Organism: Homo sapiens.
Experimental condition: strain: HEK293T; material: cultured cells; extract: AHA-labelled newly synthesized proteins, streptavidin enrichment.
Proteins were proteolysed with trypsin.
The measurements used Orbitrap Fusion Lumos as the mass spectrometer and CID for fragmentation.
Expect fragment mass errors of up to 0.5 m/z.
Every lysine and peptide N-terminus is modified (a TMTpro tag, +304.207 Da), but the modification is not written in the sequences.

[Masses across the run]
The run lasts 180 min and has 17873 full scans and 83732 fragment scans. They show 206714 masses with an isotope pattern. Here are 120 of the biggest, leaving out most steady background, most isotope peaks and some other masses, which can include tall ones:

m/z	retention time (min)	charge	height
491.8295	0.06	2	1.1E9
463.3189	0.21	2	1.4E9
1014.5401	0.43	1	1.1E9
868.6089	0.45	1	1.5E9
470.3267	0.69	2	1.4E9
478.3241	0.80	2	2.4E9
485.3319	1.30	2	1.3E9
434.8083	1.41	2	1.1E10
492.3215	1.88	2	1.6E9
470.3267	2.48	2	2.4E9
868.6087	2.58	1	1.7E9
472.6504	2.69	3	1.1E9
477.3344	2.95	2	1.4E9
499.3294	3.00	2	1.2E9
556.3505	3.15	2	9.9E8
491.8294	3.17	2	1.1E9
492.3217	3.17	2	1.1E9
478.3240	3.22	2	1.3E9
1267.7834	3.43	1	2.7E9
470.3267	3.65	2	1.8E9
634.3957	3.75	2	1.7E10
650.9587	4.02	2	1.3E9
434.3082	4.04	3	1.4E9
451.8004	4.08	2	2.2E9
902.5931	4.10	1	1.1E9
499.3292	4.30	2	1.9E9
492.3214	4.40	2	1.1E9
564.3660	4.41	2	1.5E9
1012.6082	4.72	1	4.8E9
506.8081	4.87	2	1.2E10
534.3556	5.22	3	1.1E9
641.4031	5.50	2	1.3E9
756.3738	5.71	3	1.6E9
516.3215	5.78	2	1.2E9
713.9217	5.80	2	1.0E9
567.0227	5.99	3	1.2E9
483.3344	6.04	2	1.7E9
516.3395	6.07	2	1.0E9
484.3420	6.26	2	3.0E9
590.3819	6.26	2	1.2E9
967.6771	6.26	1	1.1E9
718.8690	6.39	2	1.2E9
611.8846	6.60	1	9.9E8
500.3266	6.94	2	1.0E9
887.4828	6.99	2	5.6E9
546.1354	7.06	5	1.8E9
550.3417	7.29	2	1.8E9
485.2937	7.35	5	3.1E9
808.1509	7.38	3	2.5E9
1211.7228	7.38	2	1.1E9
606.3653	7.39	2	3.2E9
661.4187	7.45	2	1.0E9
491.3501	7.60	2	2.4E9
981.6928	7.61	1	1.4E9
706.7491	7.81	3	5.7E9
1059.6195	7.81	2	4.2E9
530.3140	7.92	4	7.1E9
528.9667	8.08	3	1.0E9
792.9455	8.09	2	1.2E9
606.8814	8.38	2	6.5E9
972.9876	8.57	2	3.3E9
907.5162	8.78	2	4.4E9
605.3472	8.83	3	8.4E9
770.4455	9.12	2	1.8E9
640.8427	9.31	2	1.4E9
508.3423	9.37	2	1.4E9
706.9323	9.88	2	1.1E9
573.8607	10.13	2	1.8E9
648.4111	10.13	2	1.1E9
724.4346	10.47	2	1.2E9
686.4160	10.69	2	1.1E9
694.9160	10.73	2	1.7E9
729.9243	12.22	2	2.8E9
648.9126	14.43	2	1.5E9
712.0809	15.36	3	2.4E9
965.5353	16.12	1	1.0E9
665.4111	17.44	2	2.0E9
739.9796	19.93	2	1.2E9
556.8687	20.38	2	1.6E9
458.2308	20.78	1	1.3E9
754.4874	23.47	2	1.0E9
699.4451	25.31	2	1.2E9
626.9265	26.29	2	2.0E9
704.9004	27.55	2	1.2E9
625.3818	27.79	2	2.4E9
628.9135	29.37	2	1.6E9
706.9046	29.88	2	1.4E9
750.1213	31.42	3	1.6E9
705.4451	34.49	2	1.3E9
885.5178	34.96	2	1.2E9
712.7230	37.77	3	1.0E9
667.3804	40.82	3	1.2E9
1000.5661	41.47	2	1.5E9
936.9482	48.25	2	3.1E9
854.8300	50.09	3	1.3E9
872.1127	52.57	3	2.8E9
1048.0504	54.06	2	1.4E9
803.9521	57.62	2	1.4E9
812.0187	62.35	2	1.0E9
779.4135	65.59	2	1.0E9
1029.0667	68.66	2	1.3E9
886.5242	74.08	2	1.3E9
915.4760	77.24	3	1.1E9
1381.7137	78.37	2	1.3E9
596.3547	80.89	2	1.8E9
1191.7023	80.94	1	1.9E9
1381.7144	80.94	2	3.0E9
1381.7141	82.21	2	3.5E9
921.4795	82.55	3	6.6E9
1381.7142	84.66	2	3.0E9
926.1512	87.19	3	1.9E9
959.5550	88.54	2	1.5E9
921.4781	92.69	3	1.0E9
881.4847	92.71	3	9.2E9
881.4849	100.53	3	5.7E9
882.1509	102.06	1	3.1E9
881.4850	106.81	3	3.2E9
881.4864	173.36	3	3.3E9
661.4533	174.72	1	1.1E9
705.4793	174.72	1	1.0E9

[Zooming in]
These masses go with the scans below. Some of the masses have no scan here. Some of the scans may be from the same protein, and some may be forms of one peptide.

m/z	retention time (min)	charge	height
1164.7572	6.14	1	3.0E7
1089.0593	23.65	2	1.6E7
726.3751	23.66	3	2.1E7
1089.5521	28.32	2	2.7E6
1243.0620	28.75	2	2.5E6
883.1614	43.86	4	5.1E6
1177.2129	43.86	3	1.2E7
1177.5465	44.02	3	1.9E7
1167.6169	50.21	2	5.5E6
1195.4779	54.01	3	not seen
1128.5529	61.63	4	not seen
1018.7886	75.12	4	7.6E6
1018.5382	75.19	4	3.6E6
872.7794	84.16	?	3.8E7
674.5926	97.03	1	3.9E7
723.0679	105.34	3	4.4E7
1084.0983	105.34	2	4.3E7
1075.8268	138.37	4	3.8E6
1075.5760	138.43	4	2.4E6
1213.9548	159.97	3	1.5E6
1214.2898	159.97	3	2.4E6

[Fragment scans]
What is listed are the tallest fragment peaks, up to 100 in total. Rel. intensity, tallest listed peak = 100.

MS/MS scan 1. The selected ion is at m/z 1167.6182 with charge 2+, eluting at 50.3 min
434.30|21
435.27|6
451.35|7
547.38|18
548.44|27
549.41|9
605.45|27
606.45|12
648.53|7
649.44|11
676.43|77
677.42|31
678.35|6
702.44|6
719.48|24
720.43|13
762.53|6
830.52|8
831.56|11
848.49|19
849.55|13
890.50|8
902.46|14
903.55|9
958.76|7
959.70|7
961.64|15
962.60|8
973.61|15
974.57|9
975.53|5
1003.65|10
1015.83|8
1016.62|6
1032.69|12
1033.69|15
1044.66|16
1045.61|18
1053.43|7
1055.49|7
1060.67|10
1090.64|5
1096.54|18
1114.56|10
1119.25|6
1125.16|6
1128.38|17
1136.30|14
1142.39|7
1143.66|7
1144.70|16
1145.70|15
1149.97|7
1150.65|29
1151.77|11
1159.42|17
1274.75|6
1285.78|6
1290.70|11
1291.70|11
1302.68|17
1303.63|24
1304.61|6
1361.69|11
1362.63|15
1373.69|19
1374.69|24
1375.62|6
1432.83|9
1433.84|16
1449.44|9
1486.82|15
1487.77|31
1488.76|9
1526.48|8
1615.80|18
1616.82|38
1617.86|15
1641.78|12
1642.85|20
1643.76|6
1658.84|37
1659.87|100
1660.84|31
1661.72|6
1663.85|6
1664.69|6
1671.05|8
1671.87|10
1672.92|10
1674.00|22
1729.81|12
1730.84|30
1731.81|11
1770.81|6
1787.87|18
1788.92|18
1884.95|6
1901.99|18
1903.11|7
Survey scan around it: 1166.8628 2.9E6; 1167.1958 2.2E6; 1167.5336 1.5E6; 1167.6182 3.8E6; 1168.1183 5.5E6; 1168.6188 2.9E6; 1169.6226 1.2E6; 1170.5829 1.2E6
Putative peptide: ELEPEAAEEALENGPK - firm
Source protein: Golgi resident protein GCP60 (ACBD3, Q9H3P7)
Assignments: 434.30 = b1 | 435.27 = b1+i | 451.35 = y1 | 547.38 = b2 | 548.44 = y2 | 549.41 = y2+i | 605.45 = y3 | 606.45 = y3+i | 648.53 = a3 | 676.43 = b3 | 677.42 = b3+i | 702.44 = y4-NH3 | 719.48 = y4 | 720.43 = y4+i | 830.52 = y5-H2O | 831.56 = y5-NH3 | 848.49 = y5 | 849.55 = y5+i | 902.46 = b5 | 903.55 = b5+i | 961.64 = y6 | 962.60 = y6+i | 973.61 = b6 | 974.57 = b6+i | 1032.69 = y7 | 1044.66 = b7 | 1143.66 = y8-H2O | 1274.75 = a9 | 1290.70 = y9 | 1291.70 = y9+i | 1302.68 = b9 | 1361.69 = y10 | 1373.69 = b10 | 1432.83 = y11 | 1486.82 = b11 | 1615.80 = b12 | 1658.84 = y13 | 1729.81 = b13 | 1770.81 = y14-NH3 | 1787.87 = y14 | 1788.92 = y14+i

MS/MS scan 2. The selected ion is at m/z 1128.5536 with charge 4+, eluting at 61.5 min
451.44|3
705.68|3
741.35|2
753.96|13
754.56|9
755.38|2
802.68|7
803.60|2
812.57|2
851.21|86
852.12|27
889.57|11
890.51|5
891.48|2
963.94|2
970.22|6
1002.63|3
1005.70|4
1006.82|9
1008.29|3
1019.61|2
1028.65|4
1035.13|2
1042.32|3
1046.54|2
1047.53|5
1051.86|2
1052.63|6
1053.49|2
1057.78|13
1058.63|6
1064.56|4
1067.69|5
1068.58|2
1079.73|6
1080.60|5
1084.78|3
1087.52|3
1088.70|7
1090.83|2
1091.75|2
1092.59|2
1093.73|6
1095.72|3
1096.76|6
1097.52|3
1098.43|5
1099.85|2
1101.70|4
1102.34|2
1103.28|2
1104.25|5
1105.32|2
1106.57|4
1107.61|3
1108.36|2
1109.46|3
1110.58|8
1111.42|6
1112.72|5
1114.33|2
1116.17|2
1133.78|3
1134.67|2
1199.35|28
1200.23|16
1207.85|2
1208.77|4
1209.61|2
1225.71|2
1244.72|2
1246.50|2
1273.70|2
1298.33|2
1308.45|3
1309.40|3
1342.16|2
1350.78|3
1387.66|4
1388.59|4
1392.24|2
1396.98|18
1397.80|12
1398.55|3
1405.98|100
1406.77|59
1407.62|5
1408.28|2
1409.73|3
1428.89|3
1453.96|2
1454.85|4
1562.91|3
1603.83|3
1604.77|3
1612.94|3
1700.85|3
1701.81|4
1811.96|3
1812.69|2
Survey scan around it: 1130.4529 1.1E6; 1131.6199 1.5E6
Putative peptide: AAEAAASAYYNPGNPHN(+0.98)VYMPTSQPPPPPYYPPEDK - speculative; alternatively AAEAAASAYYNPGNPHNVYMPTSQPPPPPYYPPEDK via the M+1 peak - speculative; alternatively AAEAAASAYYNPGNPHNVYMPTSQ(+0.98)PPPPPYYPPEDK - speculative; alternatively AAEAAASAYYNPGN(+0.98)PHNVYMPTSQPPPPPYYPPEDK - speculative
Source protein: WW domain-binding protein 2 (WBP2, Q969T9), if the peptide is right
Assignments, taking the likeliest candidate: 451.44 = y1 | 753.96 = y10^2 | 851.21 = y12^2 | 889.57 = y5 | 890.51 = y5+i | 1057.78 = y16^2 | 1092.59 = b9-H2O | 1110.58 = b9 | 1111.42 = b9+i | 1199.35 = b20^2 | 1273.70 = b10 | 1387.66 = b11 | 1388.59 = b11+i | 1405.98 = b24^2 | 1409.73 = y9 | 1428.89 = y22^2 | 1454.85 = b25^2 | 1562.91 = y25^2 | 1603.83 = y11 | 1604.77 = y11+i | 1700.85 = y12

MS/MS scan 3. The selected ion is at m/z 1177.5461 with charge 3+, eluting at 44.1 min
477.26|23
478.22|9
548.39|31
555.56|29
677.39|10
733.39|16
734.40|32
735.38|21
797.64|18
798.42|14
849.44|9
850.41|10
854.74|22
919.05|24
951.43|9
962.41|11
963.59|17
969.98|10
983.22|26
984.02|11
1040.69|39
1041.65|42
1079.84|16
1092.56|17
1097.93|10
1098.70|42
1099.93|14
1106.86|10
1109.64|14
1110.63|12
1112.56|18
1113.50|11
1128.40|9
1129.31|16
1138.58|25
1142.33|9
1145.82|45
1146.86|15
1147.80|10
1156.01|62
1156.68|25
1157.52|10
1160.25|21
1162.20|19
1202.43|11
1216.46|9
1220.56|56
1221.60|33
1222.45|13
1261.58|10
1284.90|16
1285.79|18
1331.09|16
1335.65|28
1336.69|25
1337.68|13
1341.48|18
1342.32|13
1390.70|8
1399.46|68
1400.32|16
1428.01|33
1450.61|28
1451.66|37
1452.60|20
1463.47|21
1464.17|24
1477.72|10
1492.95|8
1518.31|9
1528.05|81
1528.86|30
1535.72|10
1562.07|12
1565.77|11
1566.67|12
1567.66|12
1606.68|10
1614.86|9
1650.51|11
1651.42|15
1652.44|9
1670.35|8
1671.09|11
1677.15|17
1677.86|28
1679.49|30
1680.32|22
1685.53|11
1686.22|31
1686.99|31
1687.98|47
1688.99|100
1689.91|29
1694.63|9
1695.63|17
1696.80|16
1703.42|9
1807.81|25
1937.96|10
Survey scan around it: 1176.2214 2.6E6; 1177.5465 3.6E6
Putative peptide: not identified

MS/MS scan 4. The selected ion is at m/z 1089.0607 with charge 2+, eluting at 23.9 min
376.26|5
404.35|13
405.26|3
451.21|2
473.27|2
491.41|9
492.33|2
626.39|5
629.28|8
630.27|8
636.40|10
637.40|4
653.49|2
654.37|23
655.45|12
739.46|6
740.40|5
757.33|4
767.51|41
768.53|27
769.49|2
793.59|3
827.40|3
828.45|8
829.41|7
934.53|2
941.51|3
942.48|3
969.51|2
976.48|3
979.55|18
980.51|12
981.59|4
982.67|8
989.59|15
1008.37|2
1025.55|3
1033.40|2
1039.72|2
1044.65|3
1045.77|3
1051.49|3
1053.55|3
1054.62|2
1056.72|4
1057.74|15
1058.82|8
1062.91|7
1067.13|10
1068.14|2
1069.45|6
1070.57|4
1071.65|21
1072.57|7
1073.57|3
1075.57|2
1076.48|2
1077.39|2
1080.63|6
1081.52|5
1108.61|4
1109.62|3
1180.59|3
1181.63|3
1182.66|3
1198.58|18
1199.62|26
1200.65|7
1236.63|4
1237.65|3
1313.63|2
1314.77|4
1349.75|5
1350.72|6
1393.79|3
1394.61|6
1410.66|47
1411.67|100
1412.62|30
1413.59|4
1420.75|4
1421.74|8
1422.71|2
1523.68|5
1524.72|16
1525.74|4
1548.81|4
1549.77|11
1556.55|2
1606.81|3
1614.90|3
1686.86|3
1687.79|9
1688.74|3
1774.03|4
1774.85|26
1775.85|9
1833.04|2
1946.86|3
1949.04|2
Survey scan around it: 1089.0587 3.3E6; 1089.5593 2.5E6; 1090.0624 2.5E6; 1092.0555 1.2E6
Putative peptide: VSYIPDEQIAQGPENGR - firm
Source protein: Insulin-like growth factor 2 mRNA-binding protein 1 (IGF2BP1, Q9NZI8)
Assignments: 376.26 = a1 | 404.35 = b1 | 405.26 = b1+i | 473.27 = b2-H2O | 491.41 = b2 | 492.33 = b2+i | 626.39 = a3 | 629.28 = y6 | 636.40 = b3-H2O | 654.37 = b3 | 655.45 = b3+i | 739.46 = a4 | 757.33 = y7 | 767.51 = b4 | 828.45 = y8 | 941.51 = y9 | 979.55 = b6 | 980.51 = b6+i | 1051.49 = y10-H2O | 1069.45 = y10 | 1070.57 = y10+i | 1108.61 = b7 | 1109.62 = b7+i | 1180.59 = y11-H2O | 1198.58 = y11 | 1236.63 = b8 | 1237.65 = b8+i | 1313.63 = y12 | 1349.75 = b9 | 1410.66 = y13 | 1420.75 = b10 | 1523.68 = y14 | 1548.81 = b11 | 1686.86 = y15

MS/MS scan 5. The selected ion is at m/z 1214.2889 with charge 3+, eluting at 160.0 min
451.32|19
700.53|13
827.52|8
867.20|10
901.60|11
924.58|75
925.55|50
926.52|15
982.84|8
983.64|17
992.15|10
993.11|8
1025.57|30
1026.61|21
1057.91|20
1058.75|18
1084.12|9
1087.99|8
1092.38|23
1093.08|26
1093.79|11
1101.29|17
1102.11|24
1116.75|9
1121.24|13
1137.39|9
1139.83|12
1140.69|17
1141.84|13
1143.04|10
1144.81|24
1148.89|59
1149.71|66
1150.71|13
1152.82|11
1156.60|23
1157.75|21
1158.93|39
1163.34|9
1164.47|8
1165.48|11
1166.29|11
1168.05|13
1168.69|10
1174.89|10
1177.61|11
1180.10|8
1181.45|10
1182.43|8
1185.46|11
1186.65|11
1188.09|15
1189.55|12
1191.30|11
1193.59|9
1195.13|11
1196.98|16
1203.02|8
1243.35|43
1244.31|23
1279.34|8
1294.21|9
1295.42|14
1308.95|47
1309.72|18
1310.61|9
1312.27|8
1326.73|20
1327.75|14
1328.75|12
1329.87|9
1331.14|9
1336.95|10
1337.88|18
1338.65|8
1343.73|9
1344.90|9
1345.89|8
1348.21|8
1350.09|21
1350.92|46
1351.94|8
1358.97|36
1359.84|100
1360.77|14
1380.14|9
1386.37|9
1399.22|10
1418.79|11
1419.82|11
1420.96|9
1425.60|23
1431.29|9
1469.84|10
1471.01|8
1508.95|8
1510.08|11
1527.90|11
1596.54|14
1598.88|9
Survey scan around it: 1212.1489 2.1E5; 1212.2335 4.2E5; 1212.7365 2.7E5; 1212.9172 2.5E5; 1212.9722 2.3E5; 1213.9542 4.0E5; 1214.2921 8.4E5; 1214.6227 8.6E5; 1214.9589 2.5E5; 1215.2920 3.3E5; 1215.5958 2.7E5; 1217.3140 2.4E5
Putative peptide: GVFHGIENFINEASYMSILGMTPGFGDK via the M+1 peak - tentative; alternatively GVFHGIENFIN(+0.98)EASYMSILGMTPGFGDK - speculative; alternatively GVFHGIEN(+0.98)FINEASYMSILGMTPGFGDK - speculative
Source protein: Glutamate dehydrogenase 1, mitochondrial (GLUD1, P00367)
Assignments, taking the likeliest candidate: 451.32 = y1 | 827.52 = y5 | 867.20 = b13^2 | 924.58 = y6 | 925.55 = y6+i | 992.15 = b15^2 | 1025.57 = y7 | 1101.29 = b17^2 | 1156.60 = y8 | 1168.05 = y19^2 | 1326.73 = y10 | 1327.75 = y10+i | 1358.97 = b22^2 | 1418.79 = b10 | 1419.82 = y23^2

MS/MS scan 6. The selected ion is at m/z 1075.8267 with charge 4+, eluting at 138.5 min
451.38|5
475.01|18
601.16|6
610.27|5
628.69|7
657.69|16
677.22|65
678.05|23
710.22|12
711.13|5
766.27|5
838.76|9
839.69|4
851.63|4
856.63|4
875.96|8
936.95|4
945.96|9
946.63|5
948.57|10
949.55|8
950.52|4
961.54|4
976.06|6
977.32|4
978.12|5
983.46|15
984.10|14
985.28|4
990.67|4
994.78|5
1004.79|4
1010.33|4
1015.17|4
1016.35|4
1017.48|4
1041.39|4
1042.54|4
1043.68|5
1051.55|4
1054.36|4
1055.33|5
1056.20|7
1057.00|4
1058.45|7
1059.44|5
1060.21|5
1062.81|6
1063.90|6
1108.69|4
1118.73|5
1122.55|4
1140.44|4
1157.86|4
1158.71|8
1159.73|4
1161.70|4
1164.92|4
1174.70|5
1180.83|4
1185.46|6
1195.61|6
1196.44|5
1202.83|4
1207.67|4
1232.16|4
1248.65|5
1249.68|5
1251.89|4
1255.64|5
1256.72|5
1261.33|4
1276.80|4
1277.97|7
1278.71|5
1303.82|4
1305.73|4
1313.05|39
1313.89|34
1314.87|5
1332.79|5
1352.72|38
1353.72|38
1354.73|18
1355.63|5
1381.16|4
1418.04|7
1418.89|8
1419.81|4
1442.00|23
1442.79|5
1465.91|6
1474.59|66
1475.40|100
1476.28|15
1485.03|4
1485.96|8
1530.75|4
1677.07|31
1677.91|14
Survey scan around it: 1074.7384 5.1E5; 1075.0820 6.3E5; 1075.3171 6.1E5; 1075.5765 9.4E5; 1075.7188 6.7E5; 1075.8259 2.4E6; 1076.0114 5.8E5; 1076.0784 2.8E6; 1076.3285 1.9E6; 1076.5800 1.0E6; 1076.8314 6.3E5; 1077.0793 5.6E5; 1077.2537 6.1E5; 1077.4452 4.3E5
Putative peptide: LEVSVDGLTLSPDPEERPGAEGAPLLPPPLPPPSPPGSGR via the M+1 peak - speculative
Source protein: Golgi resident protein GCP60 (ACBD3, Q9H3P7), if the peptide is right
Assignments: 475.01 = y10^2 | 657.69 = y7 or b10-H2O^2 | 677.22 = y14^2 | 710.22 = b11^2 | 838.76 = y17^2 | 851.63 = y9 | 948.57 = y10 | 1043.68 = y11-H2O | 1157.86 = y24^2 | 1158.71 = y12 | 1159.73 = y12+i | 1255.64 = y13 | 1313.05 = b23^2 | 1352.72 = y14 | 1353.72 = y14+i | 1418.89 = b11 | 1419.81 = b11+i | 1465.91 = y15 | 1474.59 = b26^2 | 1485.03 = y30^2 | 1677.07 = y34^2

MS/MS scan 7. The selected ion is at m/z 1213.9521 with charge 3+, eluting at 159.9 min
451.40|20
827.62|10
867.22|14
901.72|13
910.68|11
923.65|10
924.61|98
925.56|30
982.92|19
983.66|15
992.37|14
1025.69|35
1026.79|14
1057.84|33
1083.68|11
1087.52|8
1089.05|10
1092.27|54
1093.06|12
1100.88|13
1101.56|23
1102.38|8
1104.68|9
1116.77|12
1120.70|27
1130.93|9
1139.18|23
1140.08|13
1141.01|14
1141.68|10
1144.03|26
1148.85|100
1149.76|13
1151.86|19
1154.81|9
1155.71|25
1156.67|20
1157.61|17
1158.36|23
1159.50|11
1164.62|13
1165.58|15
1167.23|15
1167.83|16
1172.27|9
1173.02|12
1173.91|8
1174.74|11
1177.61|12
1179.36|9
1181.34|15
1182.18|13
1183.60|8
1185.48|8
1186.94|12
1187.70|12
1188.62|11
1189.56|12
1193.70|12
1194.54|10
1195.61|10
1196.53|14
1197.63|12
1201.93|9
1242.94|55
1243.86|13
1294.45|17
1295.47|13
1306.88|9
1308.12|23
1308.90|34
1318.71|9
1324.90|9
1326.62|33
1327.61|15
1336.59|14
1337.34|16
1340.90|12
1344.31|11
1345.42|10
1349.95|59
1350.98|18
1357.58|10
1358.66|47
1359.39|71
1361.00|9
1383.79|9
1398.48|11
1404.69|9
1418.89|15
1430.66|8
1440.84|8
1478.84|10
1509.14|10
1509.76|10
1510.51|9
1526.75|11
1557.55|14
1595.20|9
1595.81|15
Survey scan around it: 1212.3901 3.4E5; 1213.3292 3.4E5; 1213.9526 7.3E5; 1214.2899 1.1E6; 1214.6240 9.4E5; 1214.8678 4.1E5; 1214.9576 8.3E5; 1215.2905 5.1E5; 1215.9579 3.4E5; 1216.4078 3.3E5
Putative peptide: GVFHGIENFINEASYMSILGMTPGFGDK - firm
Source protein: Glutamate dehydrogenase 1, mitochondrial (GLUD1, P00367)
Assignments: 451.40 = y1 | 827.62 = y5 | 867.22 = b13^2 | 910.68 = b14^2 | 924.61 = y6 | 925.56 = y6+i | 992.37 = b15^2 | 1025.69 = y7 | 1026.79 = y7+i | 1057.84 = b16^2 | 1092.27 = b17-H2O^2 | 1141.68 = b8-NH3 | 1148.85 = b18-H2O^2 | 1242.94 = b20^2 | 1308.12 = b21^2 | 1326.62 = y10 | 1327.61 = y10+i | 1349.95 = b22-H2O^2 | 1358.66 = b22^2 | 1418.89 = b10 | 1526.75 = y12

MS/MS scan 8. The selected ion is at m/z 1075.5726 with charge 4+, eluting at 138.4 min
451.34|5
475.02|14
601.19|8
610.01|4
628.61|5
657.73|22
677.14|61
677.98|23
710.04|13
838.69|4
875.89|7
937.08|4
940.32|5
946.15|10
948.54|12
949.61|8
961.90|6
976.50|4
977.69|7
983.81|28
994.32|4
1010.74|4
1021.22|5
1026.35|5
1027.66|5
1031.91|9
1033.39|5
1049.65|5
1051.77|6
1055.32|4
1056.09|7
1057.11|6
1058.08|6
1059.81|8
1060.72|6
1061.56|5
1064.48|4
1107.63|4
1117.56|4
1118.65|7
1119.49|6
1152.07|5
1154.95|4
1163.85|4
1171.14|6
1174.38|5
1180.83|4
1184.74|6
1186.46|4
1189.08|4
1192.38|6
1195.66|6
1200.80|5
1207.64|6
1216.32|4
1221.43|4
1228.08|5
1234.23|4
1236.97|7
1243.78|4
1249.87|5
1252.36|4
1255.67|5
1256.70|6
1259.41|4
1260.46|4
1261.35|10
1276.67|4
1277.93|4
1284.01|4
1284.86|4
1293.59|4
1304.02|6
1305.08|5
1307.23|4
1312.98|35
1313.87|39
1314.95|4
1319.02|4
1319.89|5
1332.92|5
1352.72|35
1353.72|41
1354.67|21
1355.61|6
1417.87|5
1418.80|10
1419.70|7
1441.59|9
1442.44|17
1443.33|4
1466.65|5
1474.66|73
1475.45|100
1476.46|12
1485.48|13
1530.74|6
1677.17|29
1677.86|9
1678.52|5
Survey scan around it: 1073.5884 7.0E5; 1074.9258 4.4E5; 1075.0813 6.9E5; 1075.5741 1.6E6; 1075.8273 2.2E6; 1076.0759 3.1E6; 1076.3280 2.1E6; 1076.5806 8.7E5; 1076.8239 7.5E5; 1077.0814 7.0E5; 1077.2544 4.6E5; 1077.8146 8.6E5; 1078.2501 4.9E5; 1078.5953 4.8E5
Putative peptide: LEVSVDGLTLSPDPEERPGAEGAPLLPPPLPPPSPPGSGR - good
Source protein: Golgi resident protein GCP60 (ACBD3, Q9H3P7)
Assignments: 475.02 = y10^2 | 677.14 = y14^2 | 710.04 = b11^2 | 948.54 = y10 | 949.61 = y10+i | 1117.56 = b8 | 1255.67 = y13 | 1312.98 = b23^2 | 1313.87 = b10-H2O | 1314.95 = b10-H2O+i | 1352.72 = y14 | 1417.87 = b25^2 | 1418.80 = b11 | 1419.70 = b11+i | 1441.59 = y29^2 | 1474.66 = b26^2 | 1677.17 = y34^2

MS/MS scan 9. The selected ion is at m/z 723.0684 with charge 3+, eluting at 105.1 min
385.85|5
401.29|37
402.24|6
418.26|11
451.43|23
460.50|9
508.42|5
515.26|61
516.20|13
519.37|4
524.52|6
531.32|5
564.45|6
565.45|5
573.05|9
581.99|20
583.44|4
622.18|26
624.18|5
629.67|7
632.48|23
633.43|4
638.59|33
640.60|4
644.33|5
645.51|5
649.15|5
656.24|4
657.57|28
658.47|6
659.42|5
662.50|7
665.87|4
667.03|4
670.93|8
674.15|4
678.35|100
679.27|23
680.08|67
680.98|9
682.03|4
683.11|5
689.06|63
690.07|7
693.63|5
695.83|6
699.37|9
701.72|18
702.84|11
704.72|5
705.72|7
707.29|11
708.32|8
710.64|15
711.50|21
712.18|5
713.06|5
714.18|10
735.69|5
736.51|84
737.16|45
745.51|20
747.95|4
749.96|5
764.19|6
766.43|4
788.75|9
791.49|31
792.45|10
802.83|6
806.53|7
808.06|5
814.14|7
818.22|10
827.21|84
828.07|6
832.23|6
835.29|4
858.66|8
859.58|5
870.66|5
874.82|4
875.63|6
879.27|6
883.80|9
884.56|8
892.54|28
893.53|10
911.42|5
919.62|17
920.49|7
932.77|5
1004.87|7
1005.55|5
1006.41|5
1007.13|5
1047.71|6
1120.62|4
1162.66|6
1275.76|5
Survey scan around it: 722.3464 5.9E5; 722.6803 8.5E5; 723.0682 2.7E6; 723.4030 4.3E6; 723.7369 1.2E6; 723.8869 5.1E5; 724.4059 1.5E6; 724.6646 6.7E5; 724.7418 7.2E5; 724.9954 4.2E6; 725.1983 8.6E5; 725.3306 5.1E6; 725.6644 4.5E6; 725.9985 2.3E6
Putative peptide: ITISSLQDLTLYNPER - firm
Source protein: Insulin-like growth factor 2 mRNA-binding protein 1 (IGF2BP1, Q9NZI8)
Assignments: 401.29 = y3 | 402.24 = y3+i | 418.26 = b1 | 460.50 = b6^2 | 515.26 = y4 | 516.20 = y4+i | 519.37 = b2 | 573.05 = b8-H2O^2 | 581.99 = b8^2 | 632.48 = b3 | 633.43 = b3+i | 638.59 = b9^2 | 678.35 = y5 | 679.27 = y5+i | 680.08 = b10-H2O^2 | 689.06 = b10^2 | 736.51 = b11-H2O^2 | 745.51 = b11^2 | 791.49 = y6 | 792.45 = y6+i | 806.53 = b5 | 818.22 = b12-H2O^2 | 827.21 = b12^2 | 892.54 = y7 | 893.53 = y7+i | 919.62 = b6 | 920.49 = b6+i | 1005.55 = y8 | 1047.71 = b7 | 1120.62 = y9 | 1162.66 = b8 | 1275.76 = b9

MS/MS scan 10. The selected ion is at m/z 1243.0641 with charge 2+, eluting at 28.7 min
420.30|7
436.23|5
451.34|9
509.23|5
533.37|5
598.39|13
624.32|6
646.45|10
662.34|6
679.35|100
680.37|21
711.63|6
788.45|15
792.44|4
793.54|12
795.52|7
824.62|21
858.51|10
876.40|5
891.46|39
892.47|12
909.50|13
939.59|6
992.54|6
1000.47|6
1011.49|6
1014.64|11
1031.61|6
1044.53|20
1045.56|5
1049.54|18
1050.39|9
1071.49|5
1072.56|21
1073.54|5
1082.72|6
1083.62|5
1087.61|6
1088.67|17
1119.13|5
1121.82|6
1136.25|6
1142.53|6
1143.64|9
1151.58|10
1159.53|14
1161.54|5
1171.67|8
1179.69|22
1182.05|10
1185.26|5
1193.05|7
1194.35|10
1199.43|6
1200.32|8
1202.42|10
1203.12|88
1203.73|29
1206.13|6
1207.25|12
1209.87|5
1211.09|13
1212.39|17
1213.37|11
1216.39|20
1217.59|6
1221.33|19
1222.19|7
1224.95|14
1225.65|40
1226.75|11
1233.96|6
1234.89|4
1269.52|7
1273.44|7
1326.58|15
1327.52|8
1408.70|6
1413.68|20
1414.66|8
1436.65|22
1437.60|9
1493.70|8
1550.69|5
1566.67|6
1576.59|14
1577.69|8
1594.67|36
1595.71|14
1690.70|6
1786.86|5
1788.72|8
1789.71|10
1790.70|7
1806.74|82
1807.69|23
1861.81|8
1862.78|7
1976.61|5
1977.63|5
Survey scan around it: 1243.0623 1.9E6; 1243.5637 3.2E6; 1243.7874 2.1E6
Putative peptide: MGMGNNYSGGYGTPDGLGGYGR - firm
Source protein: Heterogeneous nuclear ribonucleoprotein H3 (HNRNPH3, P31942)
Assignments: 436.23 = b1 | 509.23 = y5 | 624.32 = b3 | 662.34 = y7-NH3 | 679.35 = y7 | 680.37 = y7+i | 795.52 = b5 | 891.46 = y9 | 909.50 = b6 | 992.54 = y10 | 1031.61 = y11-H2O | 1044.53 = a7 | 1049.54 = y11 | 1050.39 = y11+i | 1072.56 = b7 | 1073.54 = b7+i | 1142.53 = b8-NH3 | 1159.53 = b8 | 1199.43 = b9-NH3 | 1216.39 = b9 | 1217.59 = b9+i | 1269.52 = y13 | 1273.44 = b10 | 1326.58 = y14 | 1327.52 = y14+i | 1408.70 = a11 | 1413.68 = y15 | 1414.66 = y15+i | 1436.65 = b11 | 1437.60 = b11+i | 1493.70 = b12 | 1566.67 = a13 | 1576.59 = y16 or b13-H2O | 1594.67 = b13 | 1595.71 = b13+i | 1690.70 = y17 | 1786.86 = y18-H2O | 1788.72 = b15-H2O | 1806.74 = b15 | 1807.69 = b15+i | 1861.81 = y19 | 1862.78 = y19+i

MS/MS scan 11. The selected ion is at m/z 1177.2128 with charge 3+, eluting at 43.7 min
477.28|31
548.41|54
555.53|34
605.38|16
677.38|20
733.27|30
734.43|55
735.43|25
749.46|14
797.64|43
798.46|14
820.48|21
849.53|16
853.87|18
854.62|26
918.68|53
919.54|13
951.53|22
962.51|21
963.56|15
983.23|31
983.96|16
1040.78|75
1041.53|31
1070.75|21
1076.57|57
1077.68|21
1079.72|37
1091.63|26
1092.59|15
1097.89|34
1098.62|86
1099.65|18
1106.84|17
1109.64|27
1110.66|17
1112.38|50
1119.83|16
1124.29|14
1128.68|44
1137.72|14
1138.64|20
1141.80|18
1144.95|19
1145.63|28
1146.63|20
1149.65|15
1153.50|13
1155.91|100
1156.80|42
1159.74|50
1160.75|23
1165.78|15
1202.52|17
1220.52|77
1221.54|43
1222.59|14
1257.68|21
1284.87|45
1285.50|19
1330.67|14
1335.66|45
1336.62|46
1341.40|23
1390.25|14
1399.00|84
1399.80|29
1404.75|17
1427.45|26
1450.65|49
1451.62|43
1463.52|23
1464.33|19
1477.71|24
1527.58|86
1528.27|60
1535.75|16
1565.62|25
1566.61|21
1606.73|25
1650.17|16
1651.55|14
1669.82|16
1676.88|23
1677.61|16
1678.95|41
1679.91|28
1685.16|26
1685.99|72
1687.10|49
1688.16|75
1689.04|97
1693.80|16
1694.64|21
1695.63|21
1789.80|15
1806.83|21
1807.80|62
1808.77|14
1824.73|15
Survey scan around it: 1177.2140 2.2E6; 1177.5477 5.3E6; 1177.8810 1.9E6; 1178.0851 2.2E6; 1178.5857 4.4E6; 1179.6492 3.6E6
Putative peptide: GDAEKPEEELEEDDDEELDETLSER - firm
Source protein: Mitochondrial import receptor subunit TOM22 homolog (TOMM22, Q9NS69)
Assignments: 477.28 = b2 | 548.41 = b3 | 555.53 = b5^2 | 605.38 = y5 | 677.38 = b4 | 733.27 = b8^2 | 734.43 = y6 | 735.43 = y6+i | 797.64 = b9^2 | 849.53 = y7 | 918.68 = b11^2 | 962.51 = y8 | 963.56 = y8+i | 983.23 = b12^2 | 1040.78 = b13^2 | 1091.63 = y9 | 1092.59 = y9+i | 1097.89 = y18^2 or b14^2 | 1109.64 = b5 | 1110.66 = b5+i | 1155.91 = b15^2 | 1220.52 = y10 | 1221.54 = y10+i | 1284.87 = b17^2 | 1335.66 = y11 | 1336.62 = y11+i | 1341.40 = b18^2 | 1399.00 = b19^2 | 1427.45 = y21^2 | 1450.65 = y12 | 1451.62 = y12+i | 1463.52 = b20^2 | 1527.58 = y23^2 | 1565.62 = y13 | 1566.61 = y13+i | 1694.64 = y14 | 1695.63 = y14+i

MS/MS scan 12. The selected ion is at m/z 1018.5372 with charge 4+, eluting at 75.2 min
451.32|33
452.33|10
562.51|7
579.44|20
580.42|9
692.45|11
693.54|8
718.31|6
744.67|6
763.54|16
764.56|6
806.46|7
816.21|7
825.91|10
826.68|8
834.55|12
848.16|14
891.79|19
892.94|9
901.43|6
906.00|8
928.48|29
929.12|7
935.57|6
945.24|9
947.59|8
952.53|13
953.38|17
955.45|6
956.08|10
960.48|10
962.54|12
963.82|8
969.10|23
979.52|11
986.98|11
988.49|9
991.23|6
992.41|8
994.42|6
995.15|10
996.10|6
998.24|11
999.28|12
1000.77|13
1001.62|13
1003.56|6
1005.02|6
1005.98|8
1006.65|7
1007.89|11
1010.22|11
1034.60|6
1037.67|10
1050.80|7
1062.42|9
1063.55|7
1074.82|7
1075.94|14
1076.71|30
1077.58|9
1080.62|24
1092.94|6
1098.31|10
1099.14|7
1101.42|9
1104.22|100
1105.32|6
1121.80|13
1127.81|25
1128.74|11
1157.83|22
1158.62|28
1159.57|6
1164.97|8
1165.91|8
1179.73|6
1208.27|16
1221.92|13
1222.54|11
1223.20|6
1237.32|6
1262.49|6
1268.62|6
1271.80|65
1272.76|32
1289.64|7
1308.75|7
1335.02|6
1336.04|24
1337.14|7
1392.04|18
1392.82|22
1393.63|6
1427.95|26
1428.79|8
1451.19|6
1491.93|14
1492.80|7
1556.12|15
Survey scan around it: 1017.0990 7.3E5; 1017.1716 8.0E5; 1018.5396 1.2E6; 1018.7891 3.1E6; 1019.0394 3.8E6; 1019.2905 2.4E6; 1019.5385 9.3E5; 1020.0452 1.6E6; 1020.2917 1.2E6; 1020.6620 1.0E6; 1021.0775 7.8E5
Putative peptide: QLQEQHYQQYMQQLYQVQLAQQQAALQK - firm
Source protein: Golgi resident protein GCP60 (ACBD3, Q9H3P7)
Assignments: 451.32 = y1 | 452.33 = y1+i | 579.44 = y2 | 580.42 = y2+i | 692.45 = y3 | 763.54 = y4 | 764.56 = y4+i | 825.91 = b10^2 | 834.55 = y5 | 891.79 = b11^2 | 955.45 = b12^2 | 962.54 = y6 | 1075.94 = b14^2 | 1157.83 = b15^2 | 1221.92 = b16^2 | 1289.64 = y9 | 1392.04 = b19^2

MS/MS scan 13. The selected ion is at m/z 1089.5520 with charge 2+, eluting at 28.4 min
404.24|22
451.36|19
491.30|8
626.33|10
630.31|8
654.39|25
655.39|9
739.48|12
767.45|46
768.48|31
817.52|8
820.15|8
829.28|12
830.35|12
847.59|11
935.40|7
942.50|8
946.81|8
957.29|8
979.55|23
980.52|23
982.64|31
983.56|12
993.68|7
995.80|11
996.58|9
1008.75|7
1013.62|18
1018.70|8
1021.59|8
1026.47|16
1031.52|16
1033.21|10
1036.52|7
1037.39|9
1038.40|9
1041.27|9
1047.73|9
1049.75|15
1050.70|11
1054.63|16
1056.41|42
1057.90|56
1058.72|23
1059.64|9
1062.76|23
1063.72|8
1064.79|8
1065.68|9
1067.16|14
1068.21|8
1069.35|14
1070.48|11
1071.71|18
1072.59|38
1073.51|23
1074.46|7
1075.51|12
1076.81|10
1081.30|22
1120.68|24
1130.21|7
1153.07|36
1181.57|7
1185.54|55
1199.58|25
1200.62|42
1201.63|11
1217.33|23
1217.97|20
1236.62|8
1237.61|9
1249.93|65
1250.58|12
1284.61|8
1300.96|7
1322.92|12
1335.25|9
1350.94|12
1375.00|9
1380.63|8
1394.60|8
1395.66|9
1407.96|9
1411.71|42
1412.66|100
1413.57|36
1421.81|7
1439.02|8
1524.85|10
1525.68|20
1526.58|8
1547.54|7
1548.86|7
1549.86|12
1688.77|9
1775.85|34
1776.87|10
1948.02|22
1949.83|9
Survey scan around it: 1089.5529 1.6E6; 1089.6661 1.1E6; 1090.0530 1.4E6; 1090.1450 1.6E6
Putative peptide: VSYIPDEQIAQGPEN(+0.98)GR - speculative; alternatively VSYIPDEQIAQ(+0.98)GPENGR - speculative; alternatively VSYIPDEQ(+0.98)IAQGPENGR - speculative
The doubt is over which residue is modified.
Source protein: Insulin-like growth factor 2 mRNA-binding protein 1 (IGF2BP1, Q9NZI8), if the peptide is right
Assignments, taking the likeliest candidate: 404.24 = b1 | 491.30 = b2 | 626.33 = a3 | 630.31 = y6 | 654.39 = b3 | 655.39 = b3+i | 739.48 = a4 | 767.45 = b4 | 829.28 = y8 | 942.50 = y9 | 979.55 = b6 | 1070.48 = y10 | 1181.57 = y11-H2O | 1199.58 = y11 | 1236.62 = b8 | 1394.60 = y13-NH3 | 1411.71 = y13 | 1524.85 = y14 | 1548.86 = b11

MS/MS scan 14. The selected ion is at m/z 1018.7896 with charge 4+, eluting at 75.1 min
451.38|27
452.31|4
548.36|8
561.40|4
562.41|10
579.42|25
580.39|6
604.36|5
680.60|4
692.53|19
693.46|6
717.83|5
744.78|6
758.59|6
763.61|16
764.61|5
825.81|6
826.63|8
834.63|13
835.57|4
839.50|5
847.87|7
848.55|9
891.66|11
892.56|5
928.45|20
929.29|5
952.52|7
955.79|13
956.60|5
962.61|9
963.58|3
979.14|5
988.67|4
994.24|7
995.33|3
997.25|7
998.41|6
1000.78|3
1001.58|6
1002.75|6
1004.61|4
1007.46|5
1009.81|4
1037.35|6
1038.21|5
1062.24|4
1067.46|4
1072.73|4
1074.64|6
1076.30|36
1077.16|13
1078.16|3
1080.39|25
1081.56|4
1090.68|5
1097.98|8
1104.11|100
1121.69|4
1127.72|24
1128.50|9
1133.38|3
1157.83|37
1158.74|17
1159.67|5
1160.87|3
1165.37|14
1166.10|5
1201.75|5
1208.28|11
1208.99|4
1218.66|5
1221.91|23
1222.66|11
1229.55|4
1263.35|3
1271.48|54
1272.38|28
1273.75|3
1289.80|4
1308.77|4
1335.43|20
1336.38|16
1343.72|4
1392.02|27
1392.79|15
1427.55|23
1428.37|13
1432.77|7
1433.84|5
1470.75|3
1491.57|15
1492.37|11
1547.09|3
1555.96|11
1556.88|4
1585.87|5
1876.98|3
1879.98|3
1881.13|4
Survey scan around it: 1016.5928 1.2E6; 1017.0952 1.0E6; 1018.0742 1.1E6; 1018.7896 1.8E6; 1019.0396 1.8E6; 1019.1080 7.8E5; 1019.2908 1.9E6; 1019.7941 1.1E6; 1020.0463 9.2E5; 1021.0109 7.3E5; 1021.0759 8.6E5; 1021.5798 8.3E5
Putative peptide: Q(+0.98)LQEQHYQQYMQQLYQVQLAQQQAALQK - tentative; alternatively QLQ(+0.98)EQHYQQYMQQLYQVQLAQQQAALQK - speculative; alternatively QLQEQ(+0.98)HYQQYMQQLYQVQLAQQQAALQK - speculative; alternatively QLQEQHYQ(+0.98)QYMQQLYQVQLAQQQAALQK - speculative
The doubt is over which residue is modified.
Source protein: Golgi resident protein GCP60 (ACBD3, Q9H3P7), if the peptide is right
Assignments, taking the likeliest candidate: 451.38 = y1 | 452.31 = y1+i | 561.40 = y2-H2O | 562.41 = y2-NH3 | 579.42 = y2 | 580.39 = y2+i | 692.53 = y3 | 693.46 = y3+i | 763.61 = y4 | 764.61 = y4+i | 834.63 = y5 | 835.57 = y5+i | 962.61 = y6 | 963.58 = y6+i | 1076.30 = b14^2 | 1090.68 = y7 | 1157.83 = b15^2 | 1201.75 = y8-NH3 | 1221.91 = b16^2 | 1271.48 = b17^2 | 1289.80 = y9 | 1343.72 = b8-NH3 | 1392.02 = b19^2 | 1427.55 = b20^2 | 1470.75 = b9-H2O | 1491.57 = b21^2 | 1555.96 = b22^2

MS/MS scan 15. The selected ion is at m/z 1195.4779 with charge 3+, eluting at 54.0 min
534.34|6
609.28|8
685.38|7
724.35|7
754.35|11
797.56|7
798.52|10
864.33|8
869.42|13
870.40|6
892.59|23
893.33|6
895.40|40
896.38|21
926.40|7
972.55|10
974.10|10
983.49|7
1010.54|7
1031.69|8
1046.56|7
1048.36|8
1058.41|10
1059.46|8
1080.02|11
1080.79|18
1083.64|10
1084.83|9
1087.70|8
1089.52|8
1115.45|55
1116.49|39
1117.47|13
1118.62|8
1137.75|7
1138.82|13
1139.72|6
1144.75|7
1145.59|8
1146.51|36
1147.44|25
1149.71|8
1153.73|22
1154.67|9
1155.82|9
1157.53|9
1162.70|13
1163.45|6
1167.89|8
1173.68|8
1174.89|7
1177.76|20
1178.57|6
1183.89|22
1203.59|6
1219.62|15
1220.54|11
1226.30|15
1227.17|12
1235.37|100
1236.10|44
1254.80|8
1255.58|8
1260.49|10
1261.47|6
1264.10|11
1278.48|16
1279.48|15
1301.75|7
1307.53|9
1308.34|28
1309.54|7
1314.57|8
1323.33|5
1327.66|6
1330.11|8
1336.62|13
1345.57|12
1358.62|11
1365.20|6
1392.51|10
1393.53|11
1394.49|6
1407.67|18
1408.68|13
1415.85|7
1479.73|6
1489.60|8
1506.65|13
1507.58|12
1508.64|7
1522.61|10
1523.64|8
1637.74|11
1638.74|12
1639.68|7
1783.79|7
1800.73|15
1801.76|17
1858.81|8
Putative peptide: GGDGYDGGYGGFDDYGGYN(+0.98)NYGYGNDGFDDR - speculative; alternatively GGDGYDGGYGGFDDYGGYNN(+0.98)YGYGNDGFDDR - speculative; alternatively GGDGYDGGYGGFDDYGGYNNYGYGNDGFDDR via the M+1 peak - speculative
Source protein: Heterogeneous nuclear ribonucleoprotein H3 (HNRNPH3, P31942), if the peptide is right
Assignments, taking the likeliest candidate: 534.34 = b3 | 609.28 = y5 | 724.35 = y6 | 754.35 = b5 | 864.33 = y15^2 | 869.42 = b6 | 870.40 = b6+i | 893.33 = y16^2 | 895.40 = y8 | 896.38 = y8+i | 926.40 = b7 | 983.49 = b8 | 1058.41 = y9 | 1059.46 = y9+i | 1089.52 = y19^2 | 1115.45 = y10 | 1116.49 = y10+i | 1146.51 = b9 | 1147.44 = b9+i | 1203.59 = b10 | 1235.37 = b21^2 | 1260.49 = b11 or y11-H2O | 1264.10 = b22^2 | 1278.48 = y11 | 1279.48 = y11+i | 1301.75 = y23^2 | 1330.11 = y24^2 | 1336.62 = b23-H2O^2 | 1345.57 = b23^2 | 1358.62 = y25^2 | 1365.20 = b24-H2O^2 | 1392.51 = y12 | 1393.53 = y12+i | 1407.67 = b12 | 1408.68 = b12+i | 1479.73 = b26-H2O^2 | 1489.60 = y13-H2O | 1507.58 = y13 | 1508.64 = y13+i | 1522.61 = b13 | 1523.64 = b13+i | 1637.74 = b14 | 1638.74 = b14+i | 1800.73 = b15 | 1801.76 = b15+i

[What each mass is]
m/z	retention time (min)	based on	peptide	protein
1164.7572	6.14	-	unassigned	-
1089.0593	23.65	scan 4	VSYIPDEQIAQGPENGR	IGF2BP1
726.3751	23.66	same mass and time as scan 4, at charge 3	VSYIPDEQIAQGPENGR	IGF2BP1
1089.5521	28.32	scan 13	VSYIPDEQIAQGPEN(+0.98)GR (only a guess)	IGF2BP1, if the peptide is right
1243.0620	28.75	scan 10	MGMGNNYSGGYGTPDGLGGYGR	HNRNPH3
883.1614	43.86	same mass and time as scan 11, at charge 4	GDAEKPEEELEEDDDEELDETLSER	TOMM22
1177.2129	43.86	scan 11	GDAEKPEEELEEDDDEELDETLSER	TOMM22
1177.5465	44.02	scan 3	unassigned	-
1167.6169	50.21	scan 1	ELEPEAAEEALENGPK	ACBD3
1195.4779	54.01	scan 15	GGDGYDGGYGGFDDYGGYN(+0.98)NYGYGNDGFDDR (only a guess)	HNRNPH3, if the peptide is right
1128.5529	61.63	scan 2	AAEAAASAYYNPGNPHN(+0.98)VYMPTSQPPPPPYYPPEDK (only a guess)	WBP2, if the peptide is right
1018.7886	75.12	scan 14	Q(+0.98)LQEQHYQQYMQQLYQVQLAQQQAALQK (only a guess)	ACBD3, if the peptide is right
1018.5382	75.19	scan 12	QLQEQHYQQYMQQLYQVQLAQQQAALQK	ACBD3
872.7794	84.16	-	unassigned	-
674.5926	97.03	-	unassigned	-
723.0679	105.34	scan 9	ITISSLQDLTLYNPER	IGF2BP1
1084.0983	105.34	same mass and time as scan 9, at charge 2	ITISSLQDLTLYNPER	IGF2BP1
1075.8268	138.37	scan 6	LEVSVDGLTLSPDPEERPGAEGAPLLPPPLPPPSPPGSGR via the M+1 peak (only a guess)	ACBD3, if the peptide is right
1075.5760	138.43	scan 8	LEVSVDGLTLSPDPEERPGAEGAPLLPPPLPPPSPPGSGR	ACBD3
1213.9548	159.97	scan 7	GVFHGIENFINEASYMSILGMTPGFGDK	GLUD1
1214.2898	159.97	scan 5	GVFHGIENFINEASYMSILGMTPGFGDK via the M+1 peak (modification uncertain)	GLUD1

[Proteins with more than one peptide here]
- Scans 1, 8 and 12: 3 peptides of Golgi resident protein GCP60 (ACBD3, Q9H3P7). These scans cover residues 10-49, 279-306 and 348-363 of its 528 residues. Scans 6 and 14 may belong here too.
- Scans 4 and 9: 2 peptides of Insulin-like growth factor 2 mRNA-binding protein 1 (IGF2BP1, Q9NZI8). These scans cover residues 151-167 and 310-325 of its 577 residues. Scan 13 may belong here too.